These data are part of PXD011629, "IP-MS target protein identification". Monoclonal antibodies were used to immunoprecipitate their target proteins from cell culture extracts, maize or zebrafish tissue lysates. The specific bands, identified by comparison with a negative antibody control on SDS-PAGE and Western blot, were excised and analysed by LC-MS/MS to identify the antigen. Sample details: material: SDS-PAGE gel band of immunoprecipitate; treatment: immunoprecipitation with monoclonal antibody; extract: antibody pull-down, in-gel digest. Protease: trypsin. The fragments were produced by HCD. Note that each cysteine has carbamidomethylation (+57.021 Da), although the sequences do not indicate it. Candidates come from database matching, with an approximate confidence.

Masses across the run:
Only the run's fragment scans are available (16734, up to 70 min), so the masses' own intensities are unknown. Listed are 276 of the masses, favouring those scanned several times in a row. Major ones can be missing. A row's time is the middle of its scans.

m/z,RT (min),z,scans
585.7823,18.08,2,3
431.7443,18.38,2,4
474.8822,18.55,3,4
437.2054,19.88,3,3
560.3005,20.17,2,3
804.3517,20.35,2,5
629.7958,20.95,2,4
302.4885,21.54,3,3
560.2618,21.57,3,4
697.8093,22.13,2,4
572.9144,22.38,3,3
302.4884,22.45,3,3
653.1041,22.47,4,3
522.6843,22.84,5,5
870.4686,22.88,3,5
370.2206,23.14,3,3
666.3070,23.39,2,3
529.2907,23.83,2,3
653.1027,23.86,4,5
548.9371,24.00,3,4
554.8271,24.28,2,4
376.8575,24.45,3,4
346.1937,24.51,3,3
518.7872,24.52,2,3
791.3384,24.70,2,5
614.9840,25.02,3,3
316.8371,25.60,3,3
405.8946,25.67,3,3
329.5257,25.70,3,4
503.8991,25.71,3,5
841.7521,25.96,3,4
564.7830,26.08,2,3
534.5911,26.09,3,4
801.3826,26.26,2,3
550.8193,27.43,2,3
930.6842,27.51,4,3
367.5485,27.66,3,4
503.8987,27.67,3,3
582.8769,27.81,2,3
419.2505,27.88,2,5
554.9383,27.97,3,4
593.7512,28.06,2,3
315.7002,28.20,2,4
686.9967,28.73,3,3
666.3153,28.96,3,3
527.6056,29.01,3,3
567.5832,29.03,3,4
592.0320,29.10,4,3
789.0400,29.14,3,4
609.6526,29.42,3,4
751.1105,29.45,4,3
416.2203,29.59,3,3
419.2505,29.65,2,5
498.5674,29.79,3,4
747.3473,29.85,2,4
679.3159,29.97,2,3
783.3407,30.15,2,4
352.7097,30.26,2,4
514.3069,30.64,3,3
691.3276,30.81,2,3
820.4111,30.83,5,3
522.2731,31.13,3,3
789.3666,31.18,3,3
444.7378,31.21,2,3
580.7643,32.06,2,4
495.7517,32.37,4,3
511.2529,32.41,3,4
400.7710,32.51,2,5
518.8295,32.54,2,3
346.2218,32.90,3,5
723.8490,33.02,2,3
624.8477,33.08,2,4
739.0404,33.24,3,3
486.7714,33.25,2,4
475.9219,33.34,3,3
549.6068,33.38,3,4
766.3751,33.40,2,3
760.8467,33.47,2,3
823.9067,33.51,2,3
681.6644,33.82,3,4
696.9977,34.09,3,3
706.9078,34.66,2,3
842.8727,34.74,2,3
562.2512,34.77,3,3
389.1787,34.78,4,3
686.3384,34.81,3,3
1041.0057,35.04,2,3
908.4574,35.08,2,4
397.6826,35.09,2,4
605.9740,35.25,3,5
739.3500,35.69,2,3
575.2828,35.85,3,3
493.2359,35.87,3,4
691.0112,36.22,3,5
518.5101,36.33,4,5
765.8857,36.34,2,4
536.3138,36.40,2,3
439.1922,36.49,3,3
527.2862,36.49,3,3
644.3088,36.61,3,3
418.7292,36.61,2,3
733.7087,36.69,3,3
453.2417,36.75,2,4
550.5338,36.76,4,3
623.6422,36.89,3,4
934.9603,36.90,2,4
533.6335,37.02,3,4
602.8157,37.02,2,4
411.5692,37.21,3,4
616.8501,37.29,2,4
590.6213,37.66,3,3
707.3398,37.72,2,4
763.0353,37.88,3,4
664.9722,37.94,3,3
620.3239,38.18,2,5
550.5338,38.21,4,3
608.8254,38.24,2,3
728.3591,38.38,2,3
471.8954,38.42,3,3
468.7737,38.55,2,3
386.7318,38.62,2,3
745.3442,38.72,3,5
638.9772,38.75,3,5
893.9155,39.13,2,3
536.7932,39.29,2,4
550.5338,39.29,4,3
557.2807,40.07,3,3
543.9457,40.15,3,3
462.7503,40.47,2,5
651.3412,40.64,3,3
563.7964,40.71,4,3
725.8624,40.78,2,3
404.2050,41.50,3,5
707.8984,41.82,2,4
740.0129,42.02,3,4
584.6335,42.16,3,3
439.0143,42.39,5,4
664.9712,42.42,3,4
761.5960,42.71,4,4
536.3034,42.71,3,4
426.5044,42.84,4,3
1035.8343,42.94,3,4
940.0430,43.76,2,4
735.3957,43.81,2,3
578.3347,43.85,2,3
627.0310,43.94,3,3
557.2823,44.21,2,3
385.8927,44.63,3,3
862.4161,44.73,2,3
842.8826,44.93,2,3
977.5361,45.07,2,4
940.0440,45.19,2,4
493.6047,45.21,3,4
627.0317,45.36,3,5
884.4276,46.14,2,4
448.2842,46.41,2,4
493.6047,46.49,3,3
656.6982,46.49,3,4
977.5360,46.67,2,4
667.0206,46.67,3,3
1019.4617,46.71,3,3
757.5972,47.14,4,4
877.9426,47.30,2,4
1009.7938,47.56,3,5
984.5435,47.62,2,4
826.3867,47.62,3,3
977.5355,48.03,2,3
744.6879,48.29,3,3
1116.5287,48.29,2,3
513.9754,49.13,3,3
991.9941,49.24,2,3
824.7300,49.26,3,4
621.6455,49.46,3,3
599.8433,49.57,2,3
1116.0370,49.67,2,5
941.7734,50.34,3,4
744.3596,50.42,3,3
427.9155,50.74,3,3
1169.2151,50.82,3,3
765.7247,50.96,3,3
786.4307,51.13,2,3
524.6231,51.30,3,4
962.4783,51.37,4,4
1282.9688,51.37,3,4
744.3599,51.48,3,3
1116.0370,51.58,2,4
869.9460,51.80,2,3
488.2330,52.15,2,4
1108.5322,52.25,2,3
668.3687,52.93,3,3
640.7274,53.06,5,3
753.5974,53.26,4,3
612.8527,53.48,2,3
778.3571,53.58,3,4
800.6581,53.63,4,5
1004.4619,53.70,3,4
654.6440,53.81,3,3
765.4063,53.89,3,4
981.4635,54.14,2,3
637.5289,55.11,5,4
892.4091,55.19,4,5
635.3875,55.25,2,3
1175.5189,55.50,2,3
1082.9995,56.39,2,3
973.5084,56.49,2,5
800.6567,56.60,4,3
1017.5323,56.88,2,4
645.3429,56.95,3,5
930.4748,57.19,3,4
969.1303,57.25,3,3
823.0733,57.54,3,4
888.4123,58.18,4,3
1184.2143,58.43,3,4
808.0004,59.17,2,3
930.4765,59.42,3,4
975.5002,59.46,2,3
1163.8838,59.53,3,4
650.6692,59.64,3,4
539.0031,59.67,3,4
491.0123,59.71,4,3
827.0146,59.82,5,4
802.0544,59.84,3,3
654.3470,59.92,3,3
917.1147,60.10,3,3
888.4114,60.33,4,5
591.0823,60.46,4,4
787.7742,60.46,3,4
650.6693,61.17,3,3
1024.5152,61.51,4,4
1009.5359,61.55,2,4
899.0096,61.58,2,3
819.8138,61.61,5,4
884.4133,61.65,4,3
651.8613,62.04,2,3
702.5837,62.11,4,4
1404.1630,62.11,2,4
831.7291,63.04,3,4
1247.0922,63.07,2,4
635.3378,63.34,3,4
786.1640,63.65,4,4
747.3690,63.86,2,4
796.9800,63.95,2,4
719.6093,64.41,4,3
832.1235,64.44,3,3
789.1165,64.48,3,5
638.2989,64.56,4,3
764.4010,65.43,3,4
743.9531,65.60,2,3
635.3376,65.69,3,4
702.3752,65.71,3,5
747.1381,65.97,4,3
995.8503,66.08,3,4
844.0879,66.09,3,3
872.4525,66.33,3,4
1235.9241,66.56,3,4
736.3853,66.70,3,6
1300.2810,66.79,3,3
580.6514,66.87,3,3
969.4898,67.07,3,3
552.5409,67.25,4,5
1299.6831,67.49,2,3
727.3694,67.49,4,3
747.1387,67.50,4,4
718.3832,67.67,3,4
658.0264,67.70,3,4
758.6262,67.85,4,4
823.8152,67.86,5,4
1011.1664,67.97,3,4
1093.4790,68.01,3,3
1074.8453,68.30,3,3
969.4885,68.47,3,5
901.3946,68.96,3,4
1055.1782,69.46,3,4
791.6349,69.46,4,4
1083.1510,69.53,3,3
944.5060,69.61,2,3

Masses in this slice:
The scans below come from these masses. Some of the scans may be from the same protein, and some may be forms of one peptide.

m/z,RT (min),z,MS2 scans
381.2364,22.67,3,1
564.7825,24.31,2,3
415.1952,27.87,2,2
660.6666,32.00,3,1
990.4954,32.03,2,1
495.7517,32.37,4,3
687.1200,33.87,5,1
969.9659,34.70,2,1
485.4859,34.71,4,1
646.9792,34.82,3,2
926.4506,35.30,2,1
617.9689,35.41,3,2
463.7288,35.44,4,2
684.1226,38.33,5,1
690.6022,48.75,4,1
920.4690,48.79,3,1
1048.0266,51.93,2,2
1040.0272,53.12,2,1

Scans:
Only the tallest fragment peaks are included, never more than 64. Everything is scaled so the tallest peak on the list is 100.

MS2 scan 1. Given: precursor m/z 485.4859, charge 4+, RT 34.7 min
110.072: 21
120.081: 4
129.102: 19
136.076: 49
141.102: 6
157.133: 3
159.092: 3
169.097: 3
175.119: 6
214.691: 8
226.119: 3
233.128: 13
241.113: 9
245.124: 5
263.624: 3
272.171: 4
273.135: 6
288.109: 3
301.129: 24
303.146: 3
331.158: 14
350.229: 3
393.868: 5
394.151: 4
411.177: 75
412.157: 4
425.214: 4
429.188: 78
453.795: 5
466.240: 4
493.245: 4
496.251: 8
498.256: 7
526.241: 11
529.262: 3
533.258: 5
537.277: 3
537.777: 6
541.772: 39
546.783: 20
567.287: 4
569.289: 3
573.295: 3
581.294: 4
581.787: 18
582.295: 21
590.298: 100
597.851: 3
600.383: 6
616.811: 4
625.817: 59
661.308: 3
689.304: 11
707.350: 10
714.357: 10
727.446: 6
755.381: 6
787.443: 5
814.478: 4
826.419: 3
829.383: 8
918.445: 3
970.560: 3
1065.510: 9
Possible identities:
1. HYQPYAPPRDFAAYRS - confident, 99%
From: T-cell-specific surface glycoprotein CD28 (CD28, P10747, Homo sapiens)
Ion assignments:
immonium H: 110.072
immonium F: 120.081
immonium Y: 136.076
internal-AP-CO: 141.102
internal-AP: 169.097
internal-QP: 226.119
y2-NH3: 245.124
b4²⁺: 263.624
a2: 273.135
b2: 301.129
y10³⁺: 393.868
b3-H2O: 411.177
b3-NH3: 412.157
y3: 425.214
b3: 429.188
internal-PPRD: 466.240
y8²⁺: 493.245
y4: 496.251
b4: 526.241
y9-NH3²⁺: 533.258
y9²⁺: 541.772
y5: 567.287
y10-H2O²⁺: 581.294
y10-NH3²⁺: 581.787
y10²⁺: 590.298
y11-H2O²⁺: 616.811
y11²⁺: 625.817
a5: 661.308
b5: 689.304
y12²⁺: 707.350
y6: 714.357
y7: 829.383
y9-NH3: 1065.510

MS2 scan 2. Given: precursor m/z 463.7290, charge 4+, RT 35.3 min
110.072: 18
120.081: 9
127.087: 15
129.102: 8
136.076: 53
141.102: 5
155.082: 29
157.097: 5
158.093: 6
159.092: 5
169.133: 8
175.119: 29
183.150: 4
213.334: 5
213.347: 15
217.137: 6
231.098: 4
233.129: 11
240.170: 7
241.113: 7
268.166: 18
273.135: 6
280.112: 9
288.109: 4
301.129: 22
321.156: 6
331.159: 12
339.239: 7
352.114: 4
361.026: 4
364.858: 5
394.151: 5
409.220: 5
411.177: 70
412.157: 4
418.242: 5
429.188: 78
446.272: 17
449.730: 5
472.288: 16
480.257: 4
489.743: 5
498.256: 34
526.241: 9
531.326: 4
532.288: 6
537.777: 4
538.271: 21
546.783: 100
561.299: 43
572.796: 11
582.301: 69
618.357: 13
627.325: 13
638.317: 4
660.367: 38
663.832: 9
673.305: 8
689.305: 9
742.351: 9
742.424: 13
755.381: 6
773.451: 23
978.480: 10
Relative to scan 1, this peptide measures about 87.03 Da lighter. Recurring here: that scan's b2, b3, b4 and b5. Moved by the same mass, divided by the ion's charge: that scan's y4 to 409.220 (y3 here), y5 to 480.257 (y4 here), y6 to 627.325 (y5 here), y7 to 742.351 (y6 here), y8²⁺ to 449.730 (y7²⁺ here).
Possible identities:
1. HYQPYAPPRDFAAYR - confident, 99%
From: T-cell-specific surface glycoprotein CD28 (CD28, P10747, Homo sapiens)
Ion assignments:
immonium H: 110.072
immonium F: 120.081
immonium Y: 136.076
y1-NH3: 158.093
y1: 175.119
a2: 273.135
b2: 301.129
y2-NH3: 321.156
y9³⁺: 364.858
y3: 409.220
b3-H2O: 411.177
b3-NH3: 412.157
b3: 429.188
y7²⁺: 449.730
y4: 480.257
y8-NH3²⁺: 489.743
y8²⁺: 498.256
b4: 526.241
y9-H2O²⁺: 537.777
y9-NH3²⁺: 538.271
y9²⁺: 546.783
y10²⁺: 582.301
y5: 627.325
y11²⁺: 663.832
b5: 689.305
y6: 742.351
y8-NH3: 978.480

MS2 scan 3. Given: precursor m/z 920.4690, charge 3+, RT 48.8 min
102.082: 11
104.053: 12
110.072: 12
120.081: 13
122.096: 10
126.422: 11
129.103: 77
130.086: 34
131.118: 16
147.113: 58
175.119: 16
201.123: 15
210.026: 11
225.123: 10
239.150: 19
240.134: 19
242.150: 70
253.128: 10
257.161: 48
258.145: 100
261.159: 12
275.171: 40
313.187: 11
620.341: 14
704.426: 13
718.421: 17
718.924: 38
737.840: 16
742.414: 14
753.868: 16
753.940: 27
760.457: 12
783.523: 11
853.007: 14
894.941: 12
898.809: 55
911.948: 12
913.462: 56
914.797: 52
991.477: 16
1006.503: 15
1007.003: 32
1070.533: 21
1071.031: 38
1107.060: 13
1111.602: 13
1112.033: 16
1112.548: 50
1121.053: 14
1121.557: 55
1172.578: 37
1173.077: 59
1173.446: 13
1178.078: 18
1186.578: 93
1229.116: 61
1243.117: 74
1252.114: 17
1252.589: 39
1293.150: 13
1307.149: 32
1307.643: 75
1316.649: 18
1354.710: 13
Possible identities:
1. IQAQIDRFPIGDREGEWQTMIQK - probable, 90%
From: Ran-binding protein 9 (RANBP9, Q96S59, Homo sapiens)
Ion assignments:
immonium M: 104.053
immonium F: 120.081
y1-H2O: 129.103
y1-NH3: 130.086
y1: 147.113
b2-NH3: 225.123
b2: 242.150
y2-H2O: 257.161
y2-NH3: 258.145
y2: 275.171
b3: 313.187
y5: 620.341
b16²⁺: 913.462
precursor-NH3³⁺: 914.797
b17²⁺: 1006.503
b17²⁺+i: 1007.003
b18²⁺: 1070.533
b18²⁺+i: 1071.031
b19-NH3²⁺: 1112.548
b19²⁺: 1121.053
b20²⁺: 1186.578
b21²⁺: 1243.117
b22²⁺: 1307.149
b22²⁺+i: 1307.643
b12: 1354.710

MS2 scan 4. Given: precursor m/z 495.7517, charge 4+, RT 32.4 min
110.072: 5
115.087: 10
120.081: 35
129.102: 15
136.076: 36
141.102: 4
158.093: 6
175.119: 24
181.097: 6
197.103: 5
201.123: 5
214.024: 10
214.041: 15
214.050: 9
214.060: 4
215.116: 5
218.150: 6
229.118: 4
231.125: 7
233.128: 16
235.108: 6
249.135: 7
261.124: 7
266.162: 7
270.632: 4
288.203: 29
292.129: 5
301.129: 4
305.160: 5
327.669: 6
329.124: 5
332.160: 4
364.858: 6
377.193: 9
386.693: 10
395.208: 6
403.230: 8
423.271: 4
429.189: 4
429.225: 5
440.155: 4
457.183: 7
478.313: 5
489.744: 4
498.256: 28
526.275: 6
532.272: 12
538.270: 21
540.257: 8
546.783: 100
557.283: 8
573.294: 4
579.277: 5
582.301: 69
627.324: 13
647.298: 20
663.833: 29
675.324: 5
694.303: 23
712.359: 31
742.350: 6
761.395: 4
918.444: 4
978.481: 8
Compared with scan 2, this peptide measures about 128.09 Da heavier. The peaks in common include scan 2's y1, y5, y6, y8²⁺, y9²⁺, y9³⁺, y10²⁺ and y11²⁺. Moved by the same mass: scan 2's b2 to 429.225 (b3 here), b3 to 557.283 (b4 here).
Possible identities:
1. KHYQPYAPPRDFAAYR - confident, 99%
From: T-cell-specific surface glycoprotein CD28 (CD28, P10747, Homo sapiens)
Ion assignments:
immonium H: 110.072
immonium F: 120.081
immonium Y: 136.076
y1-NH3: 158.093
y1: 175.119
b3²⁺: 215.116
internal-PY-CO: 233.128
internal-YA: 235.108
b2-NH3: 249.135
internal-PY: 261.124
b2: 266.162
b4-NH3²⁺: 270.632
internal-YQ: 292.129
internal-HY: 301.129
b5²⁺: 327.669
internal-PYA: 332.160
y9³⁺: 364.858
internal-HYQ: 429.189
b3: 429.225
y8-NH3²⁺: 489.744
y8²⁺: 498.256
y9-NH3²⁺: 538.270
b4-NH3: 540.257
y9²⁺: 546.783
b4: 557.283
y10-H2O²⁺: 573.294
y10²⁺: 582.301
y5: 627.324
y11²⁺: 663.833
y12²⁺: 712.359
y6: 742.350
y8-NH3: 978.481

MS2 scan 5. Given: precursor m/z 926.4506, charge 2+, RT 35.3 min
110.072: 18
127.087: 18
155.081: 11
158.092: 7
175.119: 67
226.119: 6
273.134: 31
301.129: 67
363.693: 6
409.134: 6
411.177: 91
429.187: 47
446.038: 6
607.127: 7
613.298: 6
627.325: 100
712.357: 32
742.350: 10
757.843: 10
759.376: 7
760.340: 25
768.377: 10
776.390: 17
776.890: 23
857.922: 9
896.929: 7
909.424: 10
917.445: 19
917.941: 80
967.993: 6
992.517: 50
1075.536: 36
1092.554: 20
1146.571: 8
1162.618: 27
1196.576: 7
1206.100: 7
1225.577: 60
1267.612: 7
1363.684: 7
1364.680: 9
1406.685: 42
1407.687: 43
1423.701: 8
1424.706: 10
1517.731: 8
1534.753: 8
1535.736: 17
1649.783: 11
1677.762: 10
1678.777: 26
The same neutral mass as scan 2, at another charge and at about the same time. The peaks in common include scan 2's b2, b3, y1, y5 and y6.
Possible identities:
1. HYQPYAPPRDFAAYR - confident, 99%
From: T-cell-specific surface glycoprotein CD28 (CD28, P10747, Homo sapiens)
Ion assignments:
immonium H: 110.072
y1-NH3: 158.092
y1: 175.119
internal-QP: 226.119
a2: 273.134
b2: 301.129
b3-H2O: 411.177
b3: 429.187
b10²⁺: 613.298
y5: 627.325
y12²⁺: 712.357
y6: 742.350
b6: 760.340
y13²⁺: 776.390
y13²⁺+i: 776.890
y14²⁺: 857.922
precursor-H2O²⁺: 917.445
precursor-NH3²⁺: 917.941
y9-NH3: 1075.536
y9: 1092.554
y10-NH3: 1146.571
b10: 1225.577
y12-NH3: 1406.685
y12-NH3+i: 1407.687
y12: 1423.701
y12+i: 1424.706
y13-NH3: 1534.753
a14: 1649.783
b14: 1677.762

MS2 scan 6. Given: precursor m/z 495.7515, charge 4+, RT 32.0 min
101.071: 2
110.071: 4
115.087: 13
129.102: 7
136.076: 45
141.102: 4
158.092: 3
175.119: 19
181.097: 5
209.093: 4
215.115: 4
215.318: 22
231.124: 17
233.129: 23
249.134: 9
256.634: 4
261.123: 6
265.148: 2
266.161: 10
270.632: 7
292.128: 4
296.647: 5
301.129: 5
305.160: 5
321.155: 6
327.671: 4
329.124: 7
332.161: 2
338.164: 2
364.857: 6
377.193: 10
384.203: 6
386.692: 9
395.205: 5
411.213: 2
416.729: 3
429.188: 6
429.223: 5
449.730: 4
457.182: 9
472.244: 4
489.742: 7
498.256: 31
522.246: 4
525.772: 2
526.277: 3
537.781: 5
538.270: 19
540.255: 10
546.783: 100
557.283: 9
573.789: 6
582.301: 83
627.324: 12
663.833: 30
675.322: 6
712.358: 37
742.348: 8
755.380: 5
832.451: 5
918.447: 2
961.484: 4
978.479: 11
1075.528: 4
The same precursor as scan 4 and at about the same time. Shared peaks include scan 4's y5, y6, y8²⁺, y9²⁺, y9³⁺, y10²⁺, y11²⁺ and y12²⁺.
Possible identities:
1. KHYQPYAPPRDFAAYR - confident, 99%
From: T-cell-specific surface glycoprotein CD28 (CD28, P10747, Homo sapiens)
Ion assignments:
immonium Q: 101.071
immonium H: 110.071
immonium Y: 136.076
y1-NH3: 158.092
y1: 175.119
b3²⁺: 215.115
internal-PY-CO: 233.129
b2-NH3: 249.134
internal-PY: 261.123
b2: 266.161
b4-NH3²⁺: 270.632
internal-YQ: 292.128
internal-HY: 301.129
y2-NH3: 321.155
b5²⁺: 327.671
internal-PYA: 332.161
y9³⁺: 364.857
b3-H2O: 411.213
internal-HYQ: 429.188
b3: 429.223
y7²⁺: 449.730
y8-NH3²⁺: 489.742
y8²⁺: 498.256
y9-H2O²⁺: 537.781
y9-NH3²⁺: 538.270
b4-NH3: 540.255
y9²⁺: 546.783
b4: 557.283
y10-NH3²⁺: 573.789
y10²⁺: 582.301
y5: 627.324
y11²⁺: 663.833
y12²⁺: 712.358
y6: 742.348
y8-NH3: 978.479
y9-NH3: 1075.528

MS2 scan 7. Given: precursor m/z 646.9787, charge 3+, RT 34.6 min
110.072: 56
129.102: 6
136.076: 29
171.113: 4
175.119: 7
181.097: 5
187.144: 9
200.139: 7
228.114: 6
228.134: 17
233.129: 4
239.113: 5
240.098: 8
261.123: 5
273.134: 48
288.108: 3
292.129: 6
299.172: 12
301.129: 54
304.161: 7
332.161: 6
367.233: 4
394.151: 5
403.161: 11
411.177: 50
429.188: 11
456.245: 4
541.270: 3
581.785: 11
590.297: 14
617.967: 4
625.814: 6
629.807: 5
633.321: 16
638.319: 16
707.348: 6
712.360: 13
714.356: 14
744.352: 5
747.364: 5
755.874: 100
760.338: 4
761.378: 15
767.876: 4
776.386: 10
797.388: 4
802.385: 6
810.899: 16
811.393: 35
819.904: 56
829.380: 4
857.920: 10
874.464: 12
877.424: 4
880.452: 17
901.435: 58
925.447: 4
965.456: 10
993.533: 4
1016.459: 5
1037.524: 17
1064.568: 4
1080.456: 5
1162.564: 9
Same neutral mass as scan 1, in a different charge state and at about the same time. The peaks in common include scan 1's b2, b3, y6, y7, y10²⁺, y11²⁺ and y12²⁺.
Possible identities:
1. HYQPYAPPRDFAAYRS - confident, 99%
From: T-cell-specific surface glycoprotein CD28 (CD28, P10747, Homo sapiens)
Ion assignments:
immonium H: 110.072
immonium Y: 136.076
internal-PY-CO: 233.129
internal-PY: 261.123
a2: 273.134
internal-YQ: 292.129
b2: 301.129
internal-PYA: 332.161
b3-H2O: 411.177
b3: 429.188
y10-NH3²⁺: 581.785
y10²⁺: 590.297
y11²⁺: 625.814
y12²⁺: 707.348
y6: 714.356
y13-NH3²⁺: 747.364
y13²⁺: 755.874
b6: 760.338
y14-H2O²⁺: 810.899
y14-NH3²⁺: 811.393
y14²⁺: 819.904
y7: 829.380
y15²⁺: 901.435
y10-NH3: 1162.564
Likely also present: QQYLQSIEER (2+), giving y1 175.119, y2 304.161, y5 633.321, y6 761.378, y7 874.464, y8 1037.524

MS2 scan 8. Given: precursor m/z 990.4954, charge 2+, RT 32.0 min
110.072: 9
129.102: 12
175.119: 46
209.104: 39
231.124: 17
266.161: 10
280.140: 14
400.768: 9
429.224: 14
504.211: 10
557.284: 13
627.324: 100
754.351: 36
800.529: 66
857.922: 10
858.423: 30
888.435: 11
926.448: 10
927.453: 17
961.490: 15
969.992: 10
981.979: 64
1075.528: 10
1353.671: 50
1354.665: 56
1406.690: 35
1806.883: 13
Same neutral mass as scan 6, in a different charge state and at about the same time. Recurring here: scan 6's b2, b3, b4, y1 and y5.
Possible identities:
1. KHYQPYAPPRDFAAYR - probable, 90%
From: T-cell-specific surface glycoprotein CD28 (CD28, P10747, Homo sapiens)
Ion assignments:
immonium H: 110.072
y1: 175.119
b2: 266.161
b3: 429.224
b4: 557.284
y5: 627.324
y14²⁺: 857.922
b7: 888.435
y15²⁺: 926.448
precursor-NH3²⁺: 981.979
y9-NH3: 1075.528
b11: 1353.671
b11+i: 1354.665
y12-NH3: 1406.690

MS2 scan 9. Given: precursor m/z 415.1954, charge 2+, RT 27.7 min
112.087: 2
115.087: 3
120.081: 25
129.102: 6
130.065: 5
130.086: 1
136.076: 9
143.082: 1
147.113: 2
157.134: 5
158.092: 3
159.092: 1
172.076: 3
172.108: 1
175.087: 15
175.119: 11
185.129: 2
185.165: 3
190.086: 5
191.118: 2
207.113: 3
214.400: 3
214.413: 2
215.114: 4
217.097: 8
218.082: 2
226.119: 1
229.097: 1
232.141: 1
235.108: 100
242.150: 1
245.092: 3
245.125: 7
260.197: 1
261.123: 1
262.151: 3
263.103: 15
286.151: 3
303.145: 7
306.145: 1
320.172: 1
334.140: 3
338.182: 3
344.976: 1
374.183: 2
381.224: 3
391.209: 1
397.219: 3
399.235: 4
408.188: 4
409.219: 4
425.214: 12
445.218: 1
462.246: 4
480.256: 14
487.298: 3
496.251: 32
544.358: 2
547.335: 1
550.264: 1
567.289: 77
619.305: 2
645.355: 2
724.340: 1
Relative to scan 1, the neutral mass is about 1109.54 Da lighter. Shared peaks include that scan's y3, y4 and y5.
Possible identities:
1. DFAAYRS - confident, 98%
From: T-cell-specific surface glycoprotein CD28 (CD28, P10747, Homo sapiens)
Ion assignments:
immonium R-NH3: 112.087
internal-AA-CO: 115.087
immonium F: 120.081
immonium Y: 136.076
internal-AA: 143.082
a2: 235.108
b2-H2O: 245.092
y2-NH3: 245.125
y2: 262.151
b2: 263.103
a3: 306.145
internal-YR: 320.172
b3: 334.140
internal-AYR: 391.209
y3-NH3: 408.188
y3: 425.214
internal-AAYR: 462.246
y4: 496.251
y5-NH3: 550.264
y5: 567.289
b6: 724.340

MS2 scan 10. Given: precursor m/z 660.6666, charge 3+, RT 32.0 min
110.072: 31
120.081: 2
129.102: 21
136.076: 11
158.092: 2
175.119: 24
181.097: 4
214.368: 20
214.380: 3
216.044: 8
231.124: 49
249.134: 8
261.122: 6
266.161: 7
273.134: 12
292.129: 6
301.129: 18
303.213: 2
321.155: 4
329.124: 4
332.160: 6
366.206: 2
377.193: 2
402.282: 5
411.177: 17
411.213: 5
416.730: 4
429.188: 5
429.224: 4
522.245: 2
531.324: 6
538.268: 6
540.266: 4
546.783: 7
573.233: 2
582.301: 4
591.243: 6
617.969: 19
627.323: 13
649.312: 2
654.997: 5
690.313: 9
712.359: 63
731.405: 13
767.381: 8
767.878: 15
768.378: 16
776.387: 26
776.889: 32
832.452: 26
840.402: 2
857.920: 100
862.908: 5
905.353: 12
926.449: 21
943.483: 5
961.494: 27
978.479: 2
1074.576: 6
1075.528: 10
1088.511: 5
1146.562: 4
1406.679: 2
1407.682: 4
Same neutral mass as scan 4, at another charge and at about the same time. Recurring here: that scan's b2, b3, y1, y5, y9²⁺, y10²⁺ and y12²⁺.
Possible identities:
1. KHYQPYAPPRDFAAYR - confident, 99%
From: T-cell-specific surface glycoprotein CD28 (CD28, P10747, Homo sapiens)
Ion assignments:
immonium H: 110.072
immonium F: 120.081
immonium Y: 136.076
y1-NH3: 158.092
y1: 175.119
b2-NH3: 249.134
internal-PY: 261.122
b2: 266.161
internal-HY-CO: 273.134
internal-YQ: 292.129
internal-HY: 301.129
y2-NH3: 321.155
internal-PYA: 332.160
b3-H2O: 411.213
internal-HYQ: 429.188
b3: 429.224
y9-NH3²⁺: 538.268
y9²⁺: 546.783
y10²⁺: 582.301
y15³⁺: 617.969
y5: 627.323
precursor-NH3³⁺: 654.997
y12²⁺: 712.359
y13-H2O²⁺: 767.381
y13-NH3²⁺: 767.878
y13-NH3²⁺+i: 768.378
y13²⁺: 776.387
y13²⁺+i: 776.889
y14²⁺: 857.920
y15²⁺: 926.449
y8-NH3: 978.479
y9-NH3: 1075.528
y10-NH3: 1146.562
y12-NH3: 1406.679
Likely also present: KMEDSVGCLETAEEVKR (3+), giving y2 303.213, y3 402.282, y4 531.324, b5 591.243, b6 690.313, y6 731.405, y7 832.452, y8 961.494, y9 1074.576

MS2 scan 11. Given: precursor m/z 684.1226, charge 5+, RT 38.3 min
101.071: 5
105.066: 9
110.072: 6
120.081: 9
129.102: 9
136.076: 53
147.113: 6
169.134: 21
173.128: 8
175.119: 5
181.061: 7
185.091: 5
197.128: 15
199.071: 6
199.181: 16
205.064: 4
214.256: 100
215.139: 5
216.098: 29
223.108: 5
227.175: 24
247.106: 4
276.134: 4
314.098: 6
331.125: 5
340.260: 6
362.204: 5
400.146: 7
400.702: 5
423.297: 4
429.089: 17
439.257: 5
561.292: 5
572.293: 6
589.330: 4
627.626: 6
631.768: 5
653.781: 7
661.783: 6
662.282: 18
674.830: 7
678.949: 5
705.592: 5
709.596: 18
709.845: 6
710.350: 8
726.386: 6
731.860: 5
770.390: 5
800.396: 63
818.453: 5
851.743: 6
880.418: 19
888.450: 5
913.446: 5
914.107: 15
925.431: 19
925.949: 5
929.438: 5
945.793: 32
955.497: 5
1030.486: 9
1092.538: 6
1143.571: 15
Possible identities:
1. SQDSYPVSPRPFSSPSM[Oxidation]SPSHGMNIHNLASGK picked at isotope +1 - likely, 70%
2. SQDSYPVSPRPFSSPSMSPSHGM[Oxidation]NIHNLASGK picked at isotope +1 - unlikely, 15%
Same sequence; the site is what is uncertain.
From: Ran-binding protein 9 (RANBP9, Q96S59, Homo sapiens)
Ion assignments for the leading candidate:
immonium Q: 101.071
immonium H: 110.072
immonium F: 120.081
y1-H2O: 129.102
immonium Y: 136.076
y1: 147.113
b2-NH3: 199.071
b2: 216.098
b3-NH3: 314.098
b3: 331.125
y4: 362.204
b4-H2O: 400.146
y6: 589.330
y18³⁺: 627.626
y13-NH3²⁺: 674.830
y7: 726.386
y14²⁺: 731.860
y25³⁺: 880.418
y26³⁺: 913.446
y27³⁺: 945.793

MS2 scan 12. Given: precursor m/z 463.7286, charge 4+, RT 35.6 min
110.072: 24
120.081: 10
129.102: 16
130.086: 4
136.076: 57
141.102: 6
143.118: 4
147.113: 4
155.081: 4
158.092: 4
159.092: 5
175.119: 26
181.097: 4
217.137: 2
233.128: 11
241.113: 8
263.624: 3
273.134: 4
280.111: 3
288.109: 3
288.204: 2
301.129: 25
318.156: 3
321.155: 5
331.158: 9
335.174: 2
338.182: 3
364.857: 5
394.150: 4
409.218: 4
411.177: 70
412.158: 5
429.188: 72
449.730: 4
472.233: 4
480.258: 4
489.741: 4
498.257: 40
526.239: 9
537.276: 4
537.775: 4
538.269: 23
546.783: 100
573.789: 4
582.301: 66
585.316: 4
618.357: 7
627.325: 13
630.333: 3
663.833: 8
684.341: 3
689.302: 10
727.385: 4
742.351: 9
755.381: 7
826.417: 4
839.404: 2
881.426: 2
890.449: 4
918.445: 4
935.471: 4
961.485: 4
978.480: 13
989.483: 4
Same neutral mass as scan 5, at another charge and at about the same time. Shared peaks include scan 5's b2, b3, y1, y5 and y6.
Possible identities:
1. HYQPYAPPRDFAAYR - confident, 99%
From: T-cell-specific surface glycoprotein CD28 (CD28, P10747, Homo sapiens)
Ion assignments:
immonium H: 110.072
immonium F: 120.081
immonium Y: 136.076
y1-NH3: 158.092
y1: 175.119
b4²⁺: 263.624
a2: 273.134
b2: 301.129
y2-NH3: 321.155
y2: 338.182
y9³⁺: 364.857
y3: 409.218
b3-H2O: 411.177
b3-NH3: 412.158
b3: 429.188
y7²⁺: 449.730
y4: 480.258
y8-NH3²⁺: 489.741
y8²⁺: 498.257
b4: 526.239
y9-H2O²⁺: 537.775
y9-NH3²⁺: 538.269
y9²⁺: 546.783
y10-NH3²⁺: 573.789
y10²⁺: 582.301
y5: 627.325
y11²⁺: 663.833
internal-PPRDFA: 684.341
b5: 689.302
y6: 742.351
y7-NH3: 881.426
y8-NH3: 978.480

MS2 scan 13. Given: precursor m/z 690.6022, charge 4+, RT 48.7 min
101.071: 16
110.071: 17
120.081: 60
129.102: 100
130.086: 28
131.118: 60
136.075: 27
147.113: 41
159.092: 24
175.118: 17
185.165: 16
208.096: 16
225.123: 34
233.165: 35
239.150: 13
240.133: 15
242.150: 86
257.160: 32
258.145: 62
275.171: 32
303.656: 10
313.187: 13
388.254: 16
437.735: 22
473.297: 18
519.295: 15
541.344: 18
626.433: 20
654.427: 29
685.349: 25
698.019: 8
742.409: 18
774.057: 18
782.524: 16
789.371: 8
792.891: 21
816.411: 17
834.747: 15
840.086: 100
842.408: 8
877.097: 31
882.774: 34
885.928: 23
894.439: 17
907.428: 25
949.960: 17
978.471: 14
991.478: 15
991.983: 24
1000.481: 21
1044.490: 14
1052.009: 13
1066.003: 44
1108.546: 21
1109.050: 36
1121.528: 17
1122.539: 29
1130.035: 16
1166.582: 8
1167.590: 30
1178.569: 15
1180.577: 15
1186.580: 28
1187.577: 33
The same neutral mass as scan 3, in a different charge state and at about the same time. Shared peaks include that scan's b2, b3, b20²⁺, y1 and y2.
Possible identities:
1. IQAQIDRFPIGDREGEWQTMIQK - probable, 90%
From: Ran-binding protein 9 (RANBP9, Q96S59, Homo sapiens)
Ion assignments:
immonium Q: 101.071
immonium F: 120.081
y1-H2O: 129.102
y1-NH3: 130.086
y1: 147.113
immonium W: 159.092
b2-NH3: 225.123
b2: 242.150
y2-H2O: 257.160
y2-NH3: 258.145
y2: 275.171
b3: 313.187
y3: 388.254
y4: 519.295
y13²⁺: 789.371
y20³⁺: 816.411
y21³⁺: 840.086
y22³⁺: 882.774
y15-NH3²⁺: 885.928
y15²⁺: 894.439
b20²⁺: 1186.580

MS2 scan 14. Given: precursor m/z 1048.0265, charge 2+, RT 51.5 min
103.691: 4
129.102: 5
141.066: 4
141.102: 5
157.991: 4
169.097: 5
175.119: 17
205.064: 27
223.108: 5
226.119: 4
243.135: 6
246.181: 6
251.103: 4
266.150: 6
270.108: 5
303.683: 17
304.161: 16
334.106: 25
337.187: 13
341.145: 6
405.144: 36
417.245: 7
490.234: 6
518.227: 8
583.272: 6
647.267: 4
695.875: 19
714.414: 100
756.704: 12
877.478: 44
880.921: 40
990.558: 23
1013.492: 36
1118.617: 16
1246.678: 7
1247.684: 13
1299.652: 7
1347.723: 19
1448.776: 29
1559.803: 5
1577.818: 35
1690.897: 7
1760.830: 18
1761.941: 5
Possible identities:
1. M[Oxidation]GEAIETTQQLYPSLLER - confident, 99%
From: Ran-binding protein 9 (RANBP9, Q96S59, Homo sapiens)
Ion assignments:
b2-CH4SO: 141.066
y1: 175.119
b2: 205.064
internal-IE: 243.135
b3-CH4SO: 270.108
y2: 304.161
b3: 334.106
b4-CH4SO: 341.145
b4: 405.144
y3: 417.245
a5: 490.234
b5: 518.227
b6-CH4SO: 583.272
b6: 647.267
y6: 714.414
y7: 877.478
y8: 990.558
y9: 1118.617
y10: 1246.678
y11: 1347.723
y12: 1448.776
y13-H2O: 1559.803
y13: 1577.818
y14: 1690.897
y15: 1761.941

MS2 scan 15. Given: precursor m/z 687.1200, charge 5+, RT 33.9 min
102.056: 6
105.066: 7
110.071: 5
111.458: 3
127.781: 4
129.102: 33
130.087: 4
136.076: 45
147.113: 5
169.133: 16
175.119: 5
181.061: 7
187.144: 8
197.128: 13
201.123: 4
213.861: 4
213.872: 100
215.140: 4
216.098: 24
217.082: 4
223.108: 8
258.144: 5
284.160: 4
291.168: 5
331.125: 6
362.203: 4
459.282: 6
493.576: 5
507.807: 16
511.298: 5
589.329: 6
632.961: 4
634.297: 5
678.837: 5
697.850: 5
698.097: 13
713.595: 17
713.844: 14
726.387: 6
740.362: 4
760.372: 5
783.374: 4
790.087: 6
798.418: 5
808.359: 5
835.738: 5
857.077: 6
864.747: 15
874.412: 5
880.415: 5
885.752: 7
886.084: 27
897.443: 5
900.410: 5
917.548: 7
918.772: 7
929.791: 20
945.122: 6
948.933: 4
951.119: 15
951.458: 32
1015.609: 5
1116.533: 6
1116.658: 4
Possible identities:
1. SQDSYPVSPRPFSSPSM[Oxidation]SPSHGM[Oxidation]NIHNLASGK - probable, 90%
From: Ran-binding protein 9 (RANBP9, Q96S59, Homo sapiens)
Ion assignments:
immonium H: 110.071
y1-H2O: 129.102
y1-NH3: 130.087
immonium Y: 136.076
y1: 147.113
b2: 216.098
internal-PVS: 284.160
y3: 291.168
b3: 331.125
y4: 362.203
y14³⁺: 493.576
y6: 589.329
y18³⁺: 632.961
y7: 726.387
y15²⁺: 783.374
y25³⁺: 885.752
y17²⁺: 900.410
y26³⁺: 918.772
y18²⁺: 948.933
y27³⁺: 951.119
y27³⁺+i: 951.458

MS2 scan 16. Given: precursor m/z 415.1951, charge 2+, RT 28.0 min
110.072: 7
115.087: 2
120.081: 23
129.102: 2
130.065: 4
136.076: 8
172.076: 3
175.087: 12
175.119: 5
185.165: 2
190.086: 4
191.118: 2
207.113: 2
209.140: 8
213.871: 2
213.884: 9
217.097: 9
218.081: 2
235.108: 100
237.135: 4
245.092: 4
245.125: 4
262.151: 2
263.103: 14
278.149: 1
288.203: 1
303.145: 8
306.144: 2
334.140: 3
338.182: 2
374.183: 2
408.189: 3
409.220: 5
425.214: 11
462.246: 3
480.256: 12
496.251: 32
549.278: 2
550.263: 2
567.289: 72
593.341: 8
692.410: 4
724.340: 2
Same precursor as scan 9 and at about the same time. Shared peaks include scan 9's b2, b3, b6, y2, y3, y4 and y5.
Possible identities:
1. DFAAYRS - confident, 99%
From: T-cell-specific surface glycoprotein CD28 (CD28, P10747, Homo sapiens)
Ion assignments:
immonium F: 120.081
immonium Y: 136.076
a2: 235.108
b2-H2O: 245.092
y2-NH3: 245.125
y2: 262.151
b2: 263.103
a3: 306.144
b3: 334.140
y3-NH3: 408.189
y3: 425.214
internal-AAYR: 462.246
y4: 496.251
y5-H2O: 549.278
y5-NH3: 550.263
y5: 567.289
b6: 724.340

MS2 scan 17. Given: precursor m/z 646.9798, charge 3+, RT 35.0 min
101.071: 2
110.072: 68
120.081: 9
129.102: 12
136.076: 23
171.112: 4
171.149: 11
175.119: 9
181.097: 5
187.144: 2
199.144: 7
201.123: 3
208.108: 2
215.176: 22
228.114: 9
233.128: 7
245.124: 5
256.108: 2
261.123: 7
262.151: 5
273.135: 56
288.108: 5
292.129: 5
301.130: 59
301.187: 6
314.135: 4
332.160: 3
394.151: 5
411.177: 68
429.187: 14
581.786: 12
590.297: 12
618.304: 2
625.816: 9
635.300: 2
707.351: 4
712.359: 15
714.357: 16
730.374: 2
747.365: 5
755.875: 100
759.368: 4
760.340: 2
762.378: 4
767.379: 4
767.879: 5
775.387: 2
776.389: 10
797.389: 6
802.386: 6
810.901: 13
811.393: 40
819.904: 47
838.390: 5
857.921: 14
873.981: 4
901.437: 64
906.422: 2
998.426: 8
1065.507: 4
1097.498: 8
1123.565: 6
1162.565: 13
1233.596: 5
Same neutral mass as scan 1, at another charge and at about the same time. The peaks in common include scan 1's b2, b3, y6, y10²⁺, y11²⁺ and y12²⁺.
Possible identities:
1. HYQPYAPPRDFAAYRS - confident, 99%
From: T-cell-specific surface glycoprotein CD28 (CD28, P10747, Homo sapiens)
Ion assignments:
immonium Q: 101.071
immonium H: 110.072
immonium F: 120.081
immonium Y: 136.076
internal-PY-CO: 233.128
y2-NH3: 245.124
internal-PY: 261.123
y2: 262.151
a2: 273.135
internal-YQ: 292.129
b2: 301.130
internal-PYA: 332.160
b3-H2O: 411.177
b3: 429.187
y10-NH3²⁺: 581.786
y10²⁺: 590.297
y11²⁺: 625.816
y12²⁺: 707.351
y6: 714.357
y13-NH3²⁺: 747.365
y13²⁺: 755.875
b6: 760.340
y14-H2O²⁺: 810.901
y14-NH3²⁺: 811.393
y14²⁺: 819.904
y15²⁺: 901.437
y9-NH3: 1065.507
y10-NH3: 1162.565
y11-NH3: 1233.596

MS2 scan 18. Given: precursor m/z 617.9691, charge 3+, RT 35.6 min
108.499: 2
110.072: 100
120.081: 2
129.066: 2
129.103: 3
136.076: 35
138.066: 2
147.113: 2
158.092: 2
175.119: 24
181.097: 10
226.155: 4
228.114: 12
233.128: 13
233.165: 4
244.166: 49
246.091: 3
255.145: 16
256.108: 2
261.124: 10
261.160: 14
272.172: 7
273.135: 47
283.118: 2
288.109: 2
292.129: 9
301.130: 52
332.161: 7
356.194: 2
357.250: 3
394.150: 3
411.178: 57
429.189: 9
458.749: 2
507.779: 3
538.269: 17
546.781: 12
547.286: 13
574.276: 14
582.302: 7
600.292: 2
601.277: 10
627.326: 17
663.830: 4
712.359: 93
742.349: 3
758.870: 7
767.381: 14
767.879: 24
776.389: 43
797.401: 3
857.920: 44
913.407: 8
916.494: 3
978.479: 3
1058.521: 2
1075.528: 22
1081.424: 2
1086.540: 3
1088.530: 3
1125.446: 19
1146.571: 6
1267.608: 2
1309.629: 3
Same neutral mass as scan 12, in a different charge state and at about the same time. Shared peaks include that scan's b2, b3, y1, y5, y6, y9²⁺, y10²⁺ and y11²⁺.
Possible identities:
1. HYQPYAPPRDFAAYR - confident, 99%
From: T-cell-specific surface glycoprotein CD28 (CD28, P10747, Homo sapiens)
Ion assignments:
immonium H: 110.072
immonium F: 120.081
immonium Y: 136.076
y1-NH3: 158.092
y1: 175.119
internal-PY-CO: 233.128
internal-PY: 261.124
a2: 273.135
b2-H2O: 283.118
internal-YQ: 292.129
b2: 301.130
internal-PYA: 332.161
b3-H2O: 411.178
b3: 429.189
y9-NH3²⁺: 538.269
y9²⁺: 546.781
y9²⁺+i: 547.286
y10²⁺: 582.302
y5: 627.326
y11²⁺: 663.830
y12²⁺: 712.359
y6: 742.349
y13-H2O²⁺: 767.381
y13-NH3²⁺: 767.879
y13²⁺: 776.389
y14²⁺: 857.920
y8-NH3: 978.479
y9-NH3: 1075.528
y10-NH3: 1146.571
y11-NH3: 1309.629

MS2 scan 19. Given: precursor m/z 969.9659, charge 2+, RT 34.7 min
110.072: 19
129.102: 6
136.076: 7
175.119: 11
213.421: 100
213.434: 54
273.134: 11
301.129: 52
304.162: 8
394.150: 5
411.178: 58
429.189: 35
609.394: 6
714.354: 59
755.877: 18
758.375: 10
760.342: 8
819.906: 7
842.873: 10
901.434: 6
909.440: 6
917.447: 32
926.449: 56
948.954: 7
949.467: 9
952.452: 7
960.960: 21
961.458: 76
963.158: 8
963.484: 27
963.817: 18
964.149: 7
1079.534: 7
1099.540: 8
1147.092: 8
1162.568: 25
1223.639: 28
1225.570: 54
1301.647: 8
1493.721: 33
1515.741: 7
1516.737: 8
Same neutral mass as scan 17, at another charge and at about the same time. Recurring here: that scan's b2, b3, b6, y6, y13²⁺, y14²⁺ and y15²⁺.
Possible identities:
1. HYQPYAPPRDFAAYRS - probable, 90%
From: T-cell-specific surface glycoprotein CD28 (CD28, P10747, Homo sapiens)
Ion assignments:
immonium H: 110.072
immonium Y: 136.076
a2: 273.134
b2: 301.129
b3-H2O: 411.178
b3: 429.189
y6: 714.354
y13²⁺: 755.877
b6: 760.342
y14²⁺: 819.906
y15²⁺: 901.434
b15²⁺: 917.447
precursor-H2O²⁺: 960.960
precursor-NH3²⁺: 961.458
y10-NH3: 1162.568
b10: 1225.570
y13-NH3: 1493.721

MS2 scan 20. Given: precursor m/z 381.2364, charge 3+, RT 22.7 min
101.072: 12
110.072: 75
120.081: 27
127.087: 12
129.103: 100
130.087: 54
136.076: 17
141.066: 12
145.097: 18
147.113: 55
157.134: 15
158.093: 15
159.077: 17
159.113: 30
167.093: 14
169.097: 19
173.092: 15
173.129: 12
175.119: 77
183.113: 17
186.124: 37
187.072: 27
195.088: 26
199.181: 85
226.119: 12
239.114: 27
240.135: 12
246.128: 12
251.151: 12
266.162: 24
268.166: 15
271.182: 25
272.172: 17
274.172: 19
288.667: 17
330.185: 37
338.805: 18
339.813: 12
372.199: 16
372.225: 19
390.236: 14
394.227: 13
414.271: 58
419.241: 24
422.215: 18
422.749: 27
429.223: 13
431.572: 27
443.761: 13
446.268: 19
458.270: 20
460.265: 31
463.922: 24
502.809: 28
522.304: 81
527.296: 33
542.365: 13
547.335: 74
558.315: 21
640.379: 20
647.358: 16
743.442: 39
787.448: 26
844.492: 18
Possible identities:
1. LIATSNKPAVK - confident, 99%
From: BTB/POZ domain-containing adapter for CUL3-mediated RhoA degradation protein 3 (KCTD10, Q9H3F6, Homo sapiens)
Ion assignments:
y1-H2O: 129.103
y1-NH3: 130.087
y1: 147.113
y3²⁺: 159.113
a2: 199.181
internal-PAV: 268.166
y7²⁺: 372.225
y4: 414.271
y8²⁺: 422.749
y9²⁺: 458.270
y5: 542.365
y7: 743.442
y8: 844.492

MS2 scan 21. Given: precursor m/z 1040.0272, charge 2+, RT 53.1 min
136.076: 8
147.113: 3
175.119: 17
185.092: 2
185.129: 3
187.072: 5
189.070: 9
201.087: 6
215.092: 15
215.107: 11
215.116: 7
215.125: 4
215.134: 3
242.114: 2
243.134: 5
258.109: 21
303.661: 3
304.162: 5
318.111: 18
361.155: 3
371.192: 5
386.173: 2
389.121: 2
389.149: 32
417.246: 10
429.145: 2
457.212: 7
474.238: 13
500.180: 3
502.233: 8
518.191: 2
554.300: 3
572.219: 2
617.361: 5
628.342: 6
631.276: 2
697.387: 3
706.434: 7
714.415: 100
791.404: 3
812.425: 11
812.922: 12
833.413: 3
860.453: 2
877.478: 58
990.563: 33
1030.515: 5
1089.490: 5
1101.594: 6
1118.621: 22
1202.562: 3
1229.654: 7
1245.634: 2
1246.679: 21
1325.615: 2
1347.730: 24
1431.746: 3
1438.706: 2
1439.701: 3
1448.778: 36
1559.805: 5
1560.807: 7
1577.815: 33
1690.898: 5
Against scan 14, this peptide measures about 16.00 Da lighter. Shared peaks include scan 14's y7, y8, y9, y10, y11, y12, y13 and y14. Moved by the same mass: that scan's b2 to 189.070, b3 to 318.111, b4 to 389.149, b5 to 502.233, b6 to 631.276.
Possible identities:
1. MGEAIETTQQLYPSLLER - confident, 99%
From: Ran-binding protein 9 (RANBP9, Q96S59, Homo sapiens)
Ion assignments:
immonium Y: 136.076
y1: 175.119
internal-PS: 185.092
internal-AI: 185.129
internal-GE: 187.072
b2: 189.070
internal-EA: 201.087
internal-IE: 243.134
internal-GEA: 258.109
y2: 304.162
b3: 318.111
a4: 361.155
internal-GEAI: 371.192
b4: 389.149
y3: 417.246
a5: 474.238
b5: 502.233
y5: 617.361
b6: 631.276
y6-NH3: 697.387
y6: 714.415
y7-NH3: 860.453
y7: 877.478
y8: 990.563
b10: 1089.490
y9-NH3: 1101.594
y9: 1118.621
b11: 1202.562
y10-NH3: 1229.654
y10: 1246.679
y11: 1347.730
y12-NH3: 1431.746
y12: 1448.778
y13-H2O: 1559.805
y13-H2O+i: 1560.807
y13: 1577.815
y14: 1690.898

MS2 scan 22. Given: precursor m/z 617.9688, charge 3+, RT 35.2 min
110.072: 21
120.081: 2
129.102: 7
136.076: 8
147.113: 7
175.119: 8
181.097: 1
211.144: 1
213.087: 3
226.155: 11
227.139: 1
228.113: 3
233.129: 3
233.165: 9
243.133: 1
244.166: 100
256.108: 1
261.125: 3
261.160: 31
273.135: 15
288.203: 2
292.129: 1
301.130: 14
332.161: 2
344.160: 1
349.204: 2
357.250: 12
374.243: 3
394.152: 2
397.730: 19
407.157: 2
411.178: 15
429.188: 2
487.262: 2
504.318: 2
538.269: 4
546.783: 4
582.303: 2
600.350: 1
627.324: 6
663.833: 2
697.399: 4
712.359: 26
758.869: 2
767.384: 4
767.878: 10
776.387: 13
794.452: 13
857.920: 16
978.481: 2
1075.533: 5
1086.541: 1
Same neutral mass as scan 12, at another charge and at about the same time. Recurring here: that scan's b2, b3, y1, y5, y9²⁺, y10²⁺ and y11²⁺.
Possible identities:
1. HYQPYAPPRDFAAYR - confident, 99%
From: T-cell-specific surface glycoprotein CD28 (CD28, P10747, Homo sapiens)
Ion assignments:
immonium H: 110.072
immonium F: 120.081
immonium Y: 136.076
y1: 175.119
internal-PY-CO: 233.129
internal-PY: 261.125
a2: 273.135
internal-YQ: 292.129
b2: 301.130
internal-PYA: 332.161
b3-H2O: 411.178
b3: 429.188
y9-NH3²⁺: 538.269
y9²⁺: 546.783
y10²⁺: 582.303
y5: 627.324
y11²⁺: 663.833
y12²⁺: 712.359
y13-H2O²⁺: 767.384
y13-NH3²⁺: 767.878
y13²⁺: 776.387
y14²⁺: 857.920
y8-NH3: 978.481
y9-NH3: 1075.533

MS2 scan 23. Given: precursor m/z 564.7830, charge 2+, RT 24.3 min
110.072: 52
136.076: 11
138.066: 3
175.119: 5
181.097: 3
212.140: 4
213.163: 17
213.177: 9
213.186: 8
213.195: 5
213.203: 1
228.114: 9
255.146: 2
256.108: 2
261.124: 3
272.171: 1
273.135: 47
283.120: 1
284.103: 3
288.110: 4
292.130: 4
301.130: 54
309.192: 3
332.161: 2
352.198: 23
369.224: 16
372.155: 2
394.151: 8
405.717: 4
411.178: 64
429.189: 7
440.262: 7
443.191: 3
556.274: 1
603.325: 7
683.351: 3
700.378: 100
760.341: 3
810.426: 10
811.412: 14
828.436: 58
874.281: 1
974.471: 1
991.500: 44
Relative to scan 22, this peptide measures about 723.33 Da lighter. The peaks in common include that scan's b2, b3 and y1.
Possible identities:
1. HYQPYAPPR - confident, 99%
From: T-cell-specific surface glycoprotein CD28 (CD28, P10747, Homo sapiens)
Ion assignments:
immonium H: 110.072
immonium Y: 136.076
y1: 175.119
y2-NH3: 255.146
internal-PY: 261.124
y2: 272.171
a2: 273.135
b2-H2O: 283.120
internal-YQ: 292.130
b2: 301.130
internal-PYA: 332.161
y3-NH3: 352.198
y3: 369.224
b3-H2O: 411.178
b3: 429.189
y4: 440.262
precursor-NH3²⁺: 556.274
y5: 603.325
y6-NH3: 683.351
y6: 700.378
b6: 760.341
y7-NH3: 811.412
y7: 828.436
y8-NH3: 974.471
y8: 991.500

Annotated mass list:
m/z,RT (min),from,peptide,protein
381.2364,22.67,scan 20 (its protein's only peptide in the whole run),LIATSNKPAVK,KCTD10 (rests on one peptide)
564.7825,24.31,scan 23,HYQPYAPPR,CD28
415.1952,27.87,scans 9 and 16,DFAAYRS,CD28
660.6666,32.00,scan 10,KHYQPYAPPRDFAAYR,CD28
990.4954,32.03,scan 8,KHYQPYAPPRDFAAYR,CD28
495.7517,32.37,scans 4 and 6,KHYQPYAPPRDFAAYR,CD28
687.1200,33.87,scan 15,SQDSYPVSPRPFSSPSM[Oxidation]SPSHGM[Oxidation]NIHNLASGK,RANBP9
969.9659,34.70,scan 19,HYQPYAPPRDFAAYRS,CD28
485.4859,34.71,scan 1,HYQPYAPPRDFAAYRS,CD28
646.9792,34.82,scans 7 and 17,HYQPYAPPRDFAAYRS,CD28
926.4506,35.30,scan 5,HYQPYAPPRDFAAYR,CD28
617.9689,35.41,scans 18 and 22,HYQPYAPPRDFAAYR,CD28
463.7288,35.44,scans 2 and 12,HYQPYAPPRDFAAYR,CD28
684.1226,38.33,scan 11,SQDSYPVSPRPFSSPSM[Oxidation]SPSHGMNIHNLASGK picked at isotope +1 (site uncertain),RANBP9
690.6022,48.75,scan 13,IQAQIDRFPIGDREGEWQTMIQK,RANBP9
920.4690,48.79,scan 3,IQAQIDRFPIGDREGEWQTMIQK,RANBP9
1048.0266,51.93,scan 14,M[Oxidation]GEAIETTQQLYPSLLER,RANBP9
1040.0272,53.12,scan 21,MGEAIETTQQLYPSLLER,RANBP9

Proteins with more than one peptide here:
- Scans 1, 2, 4, 5, 6, 7, 8, 9, 10, 12, 16, 17, 18, 19, 22 and 23: 5 peptides of T-cell-specific surface glycoprotein CD28 (CD28, P10747, Homo sapiens). These scans cover residues 204-220 of its 220 residues.
- Scans 3, 11, 13, 14, 15 and 21: 3 peptides of Ran-binding protein 9 (RANBP9, Q96S59, Homo sapiens). These scans cover residues 349-371, 419-436 and 470-501 of its 729 residues.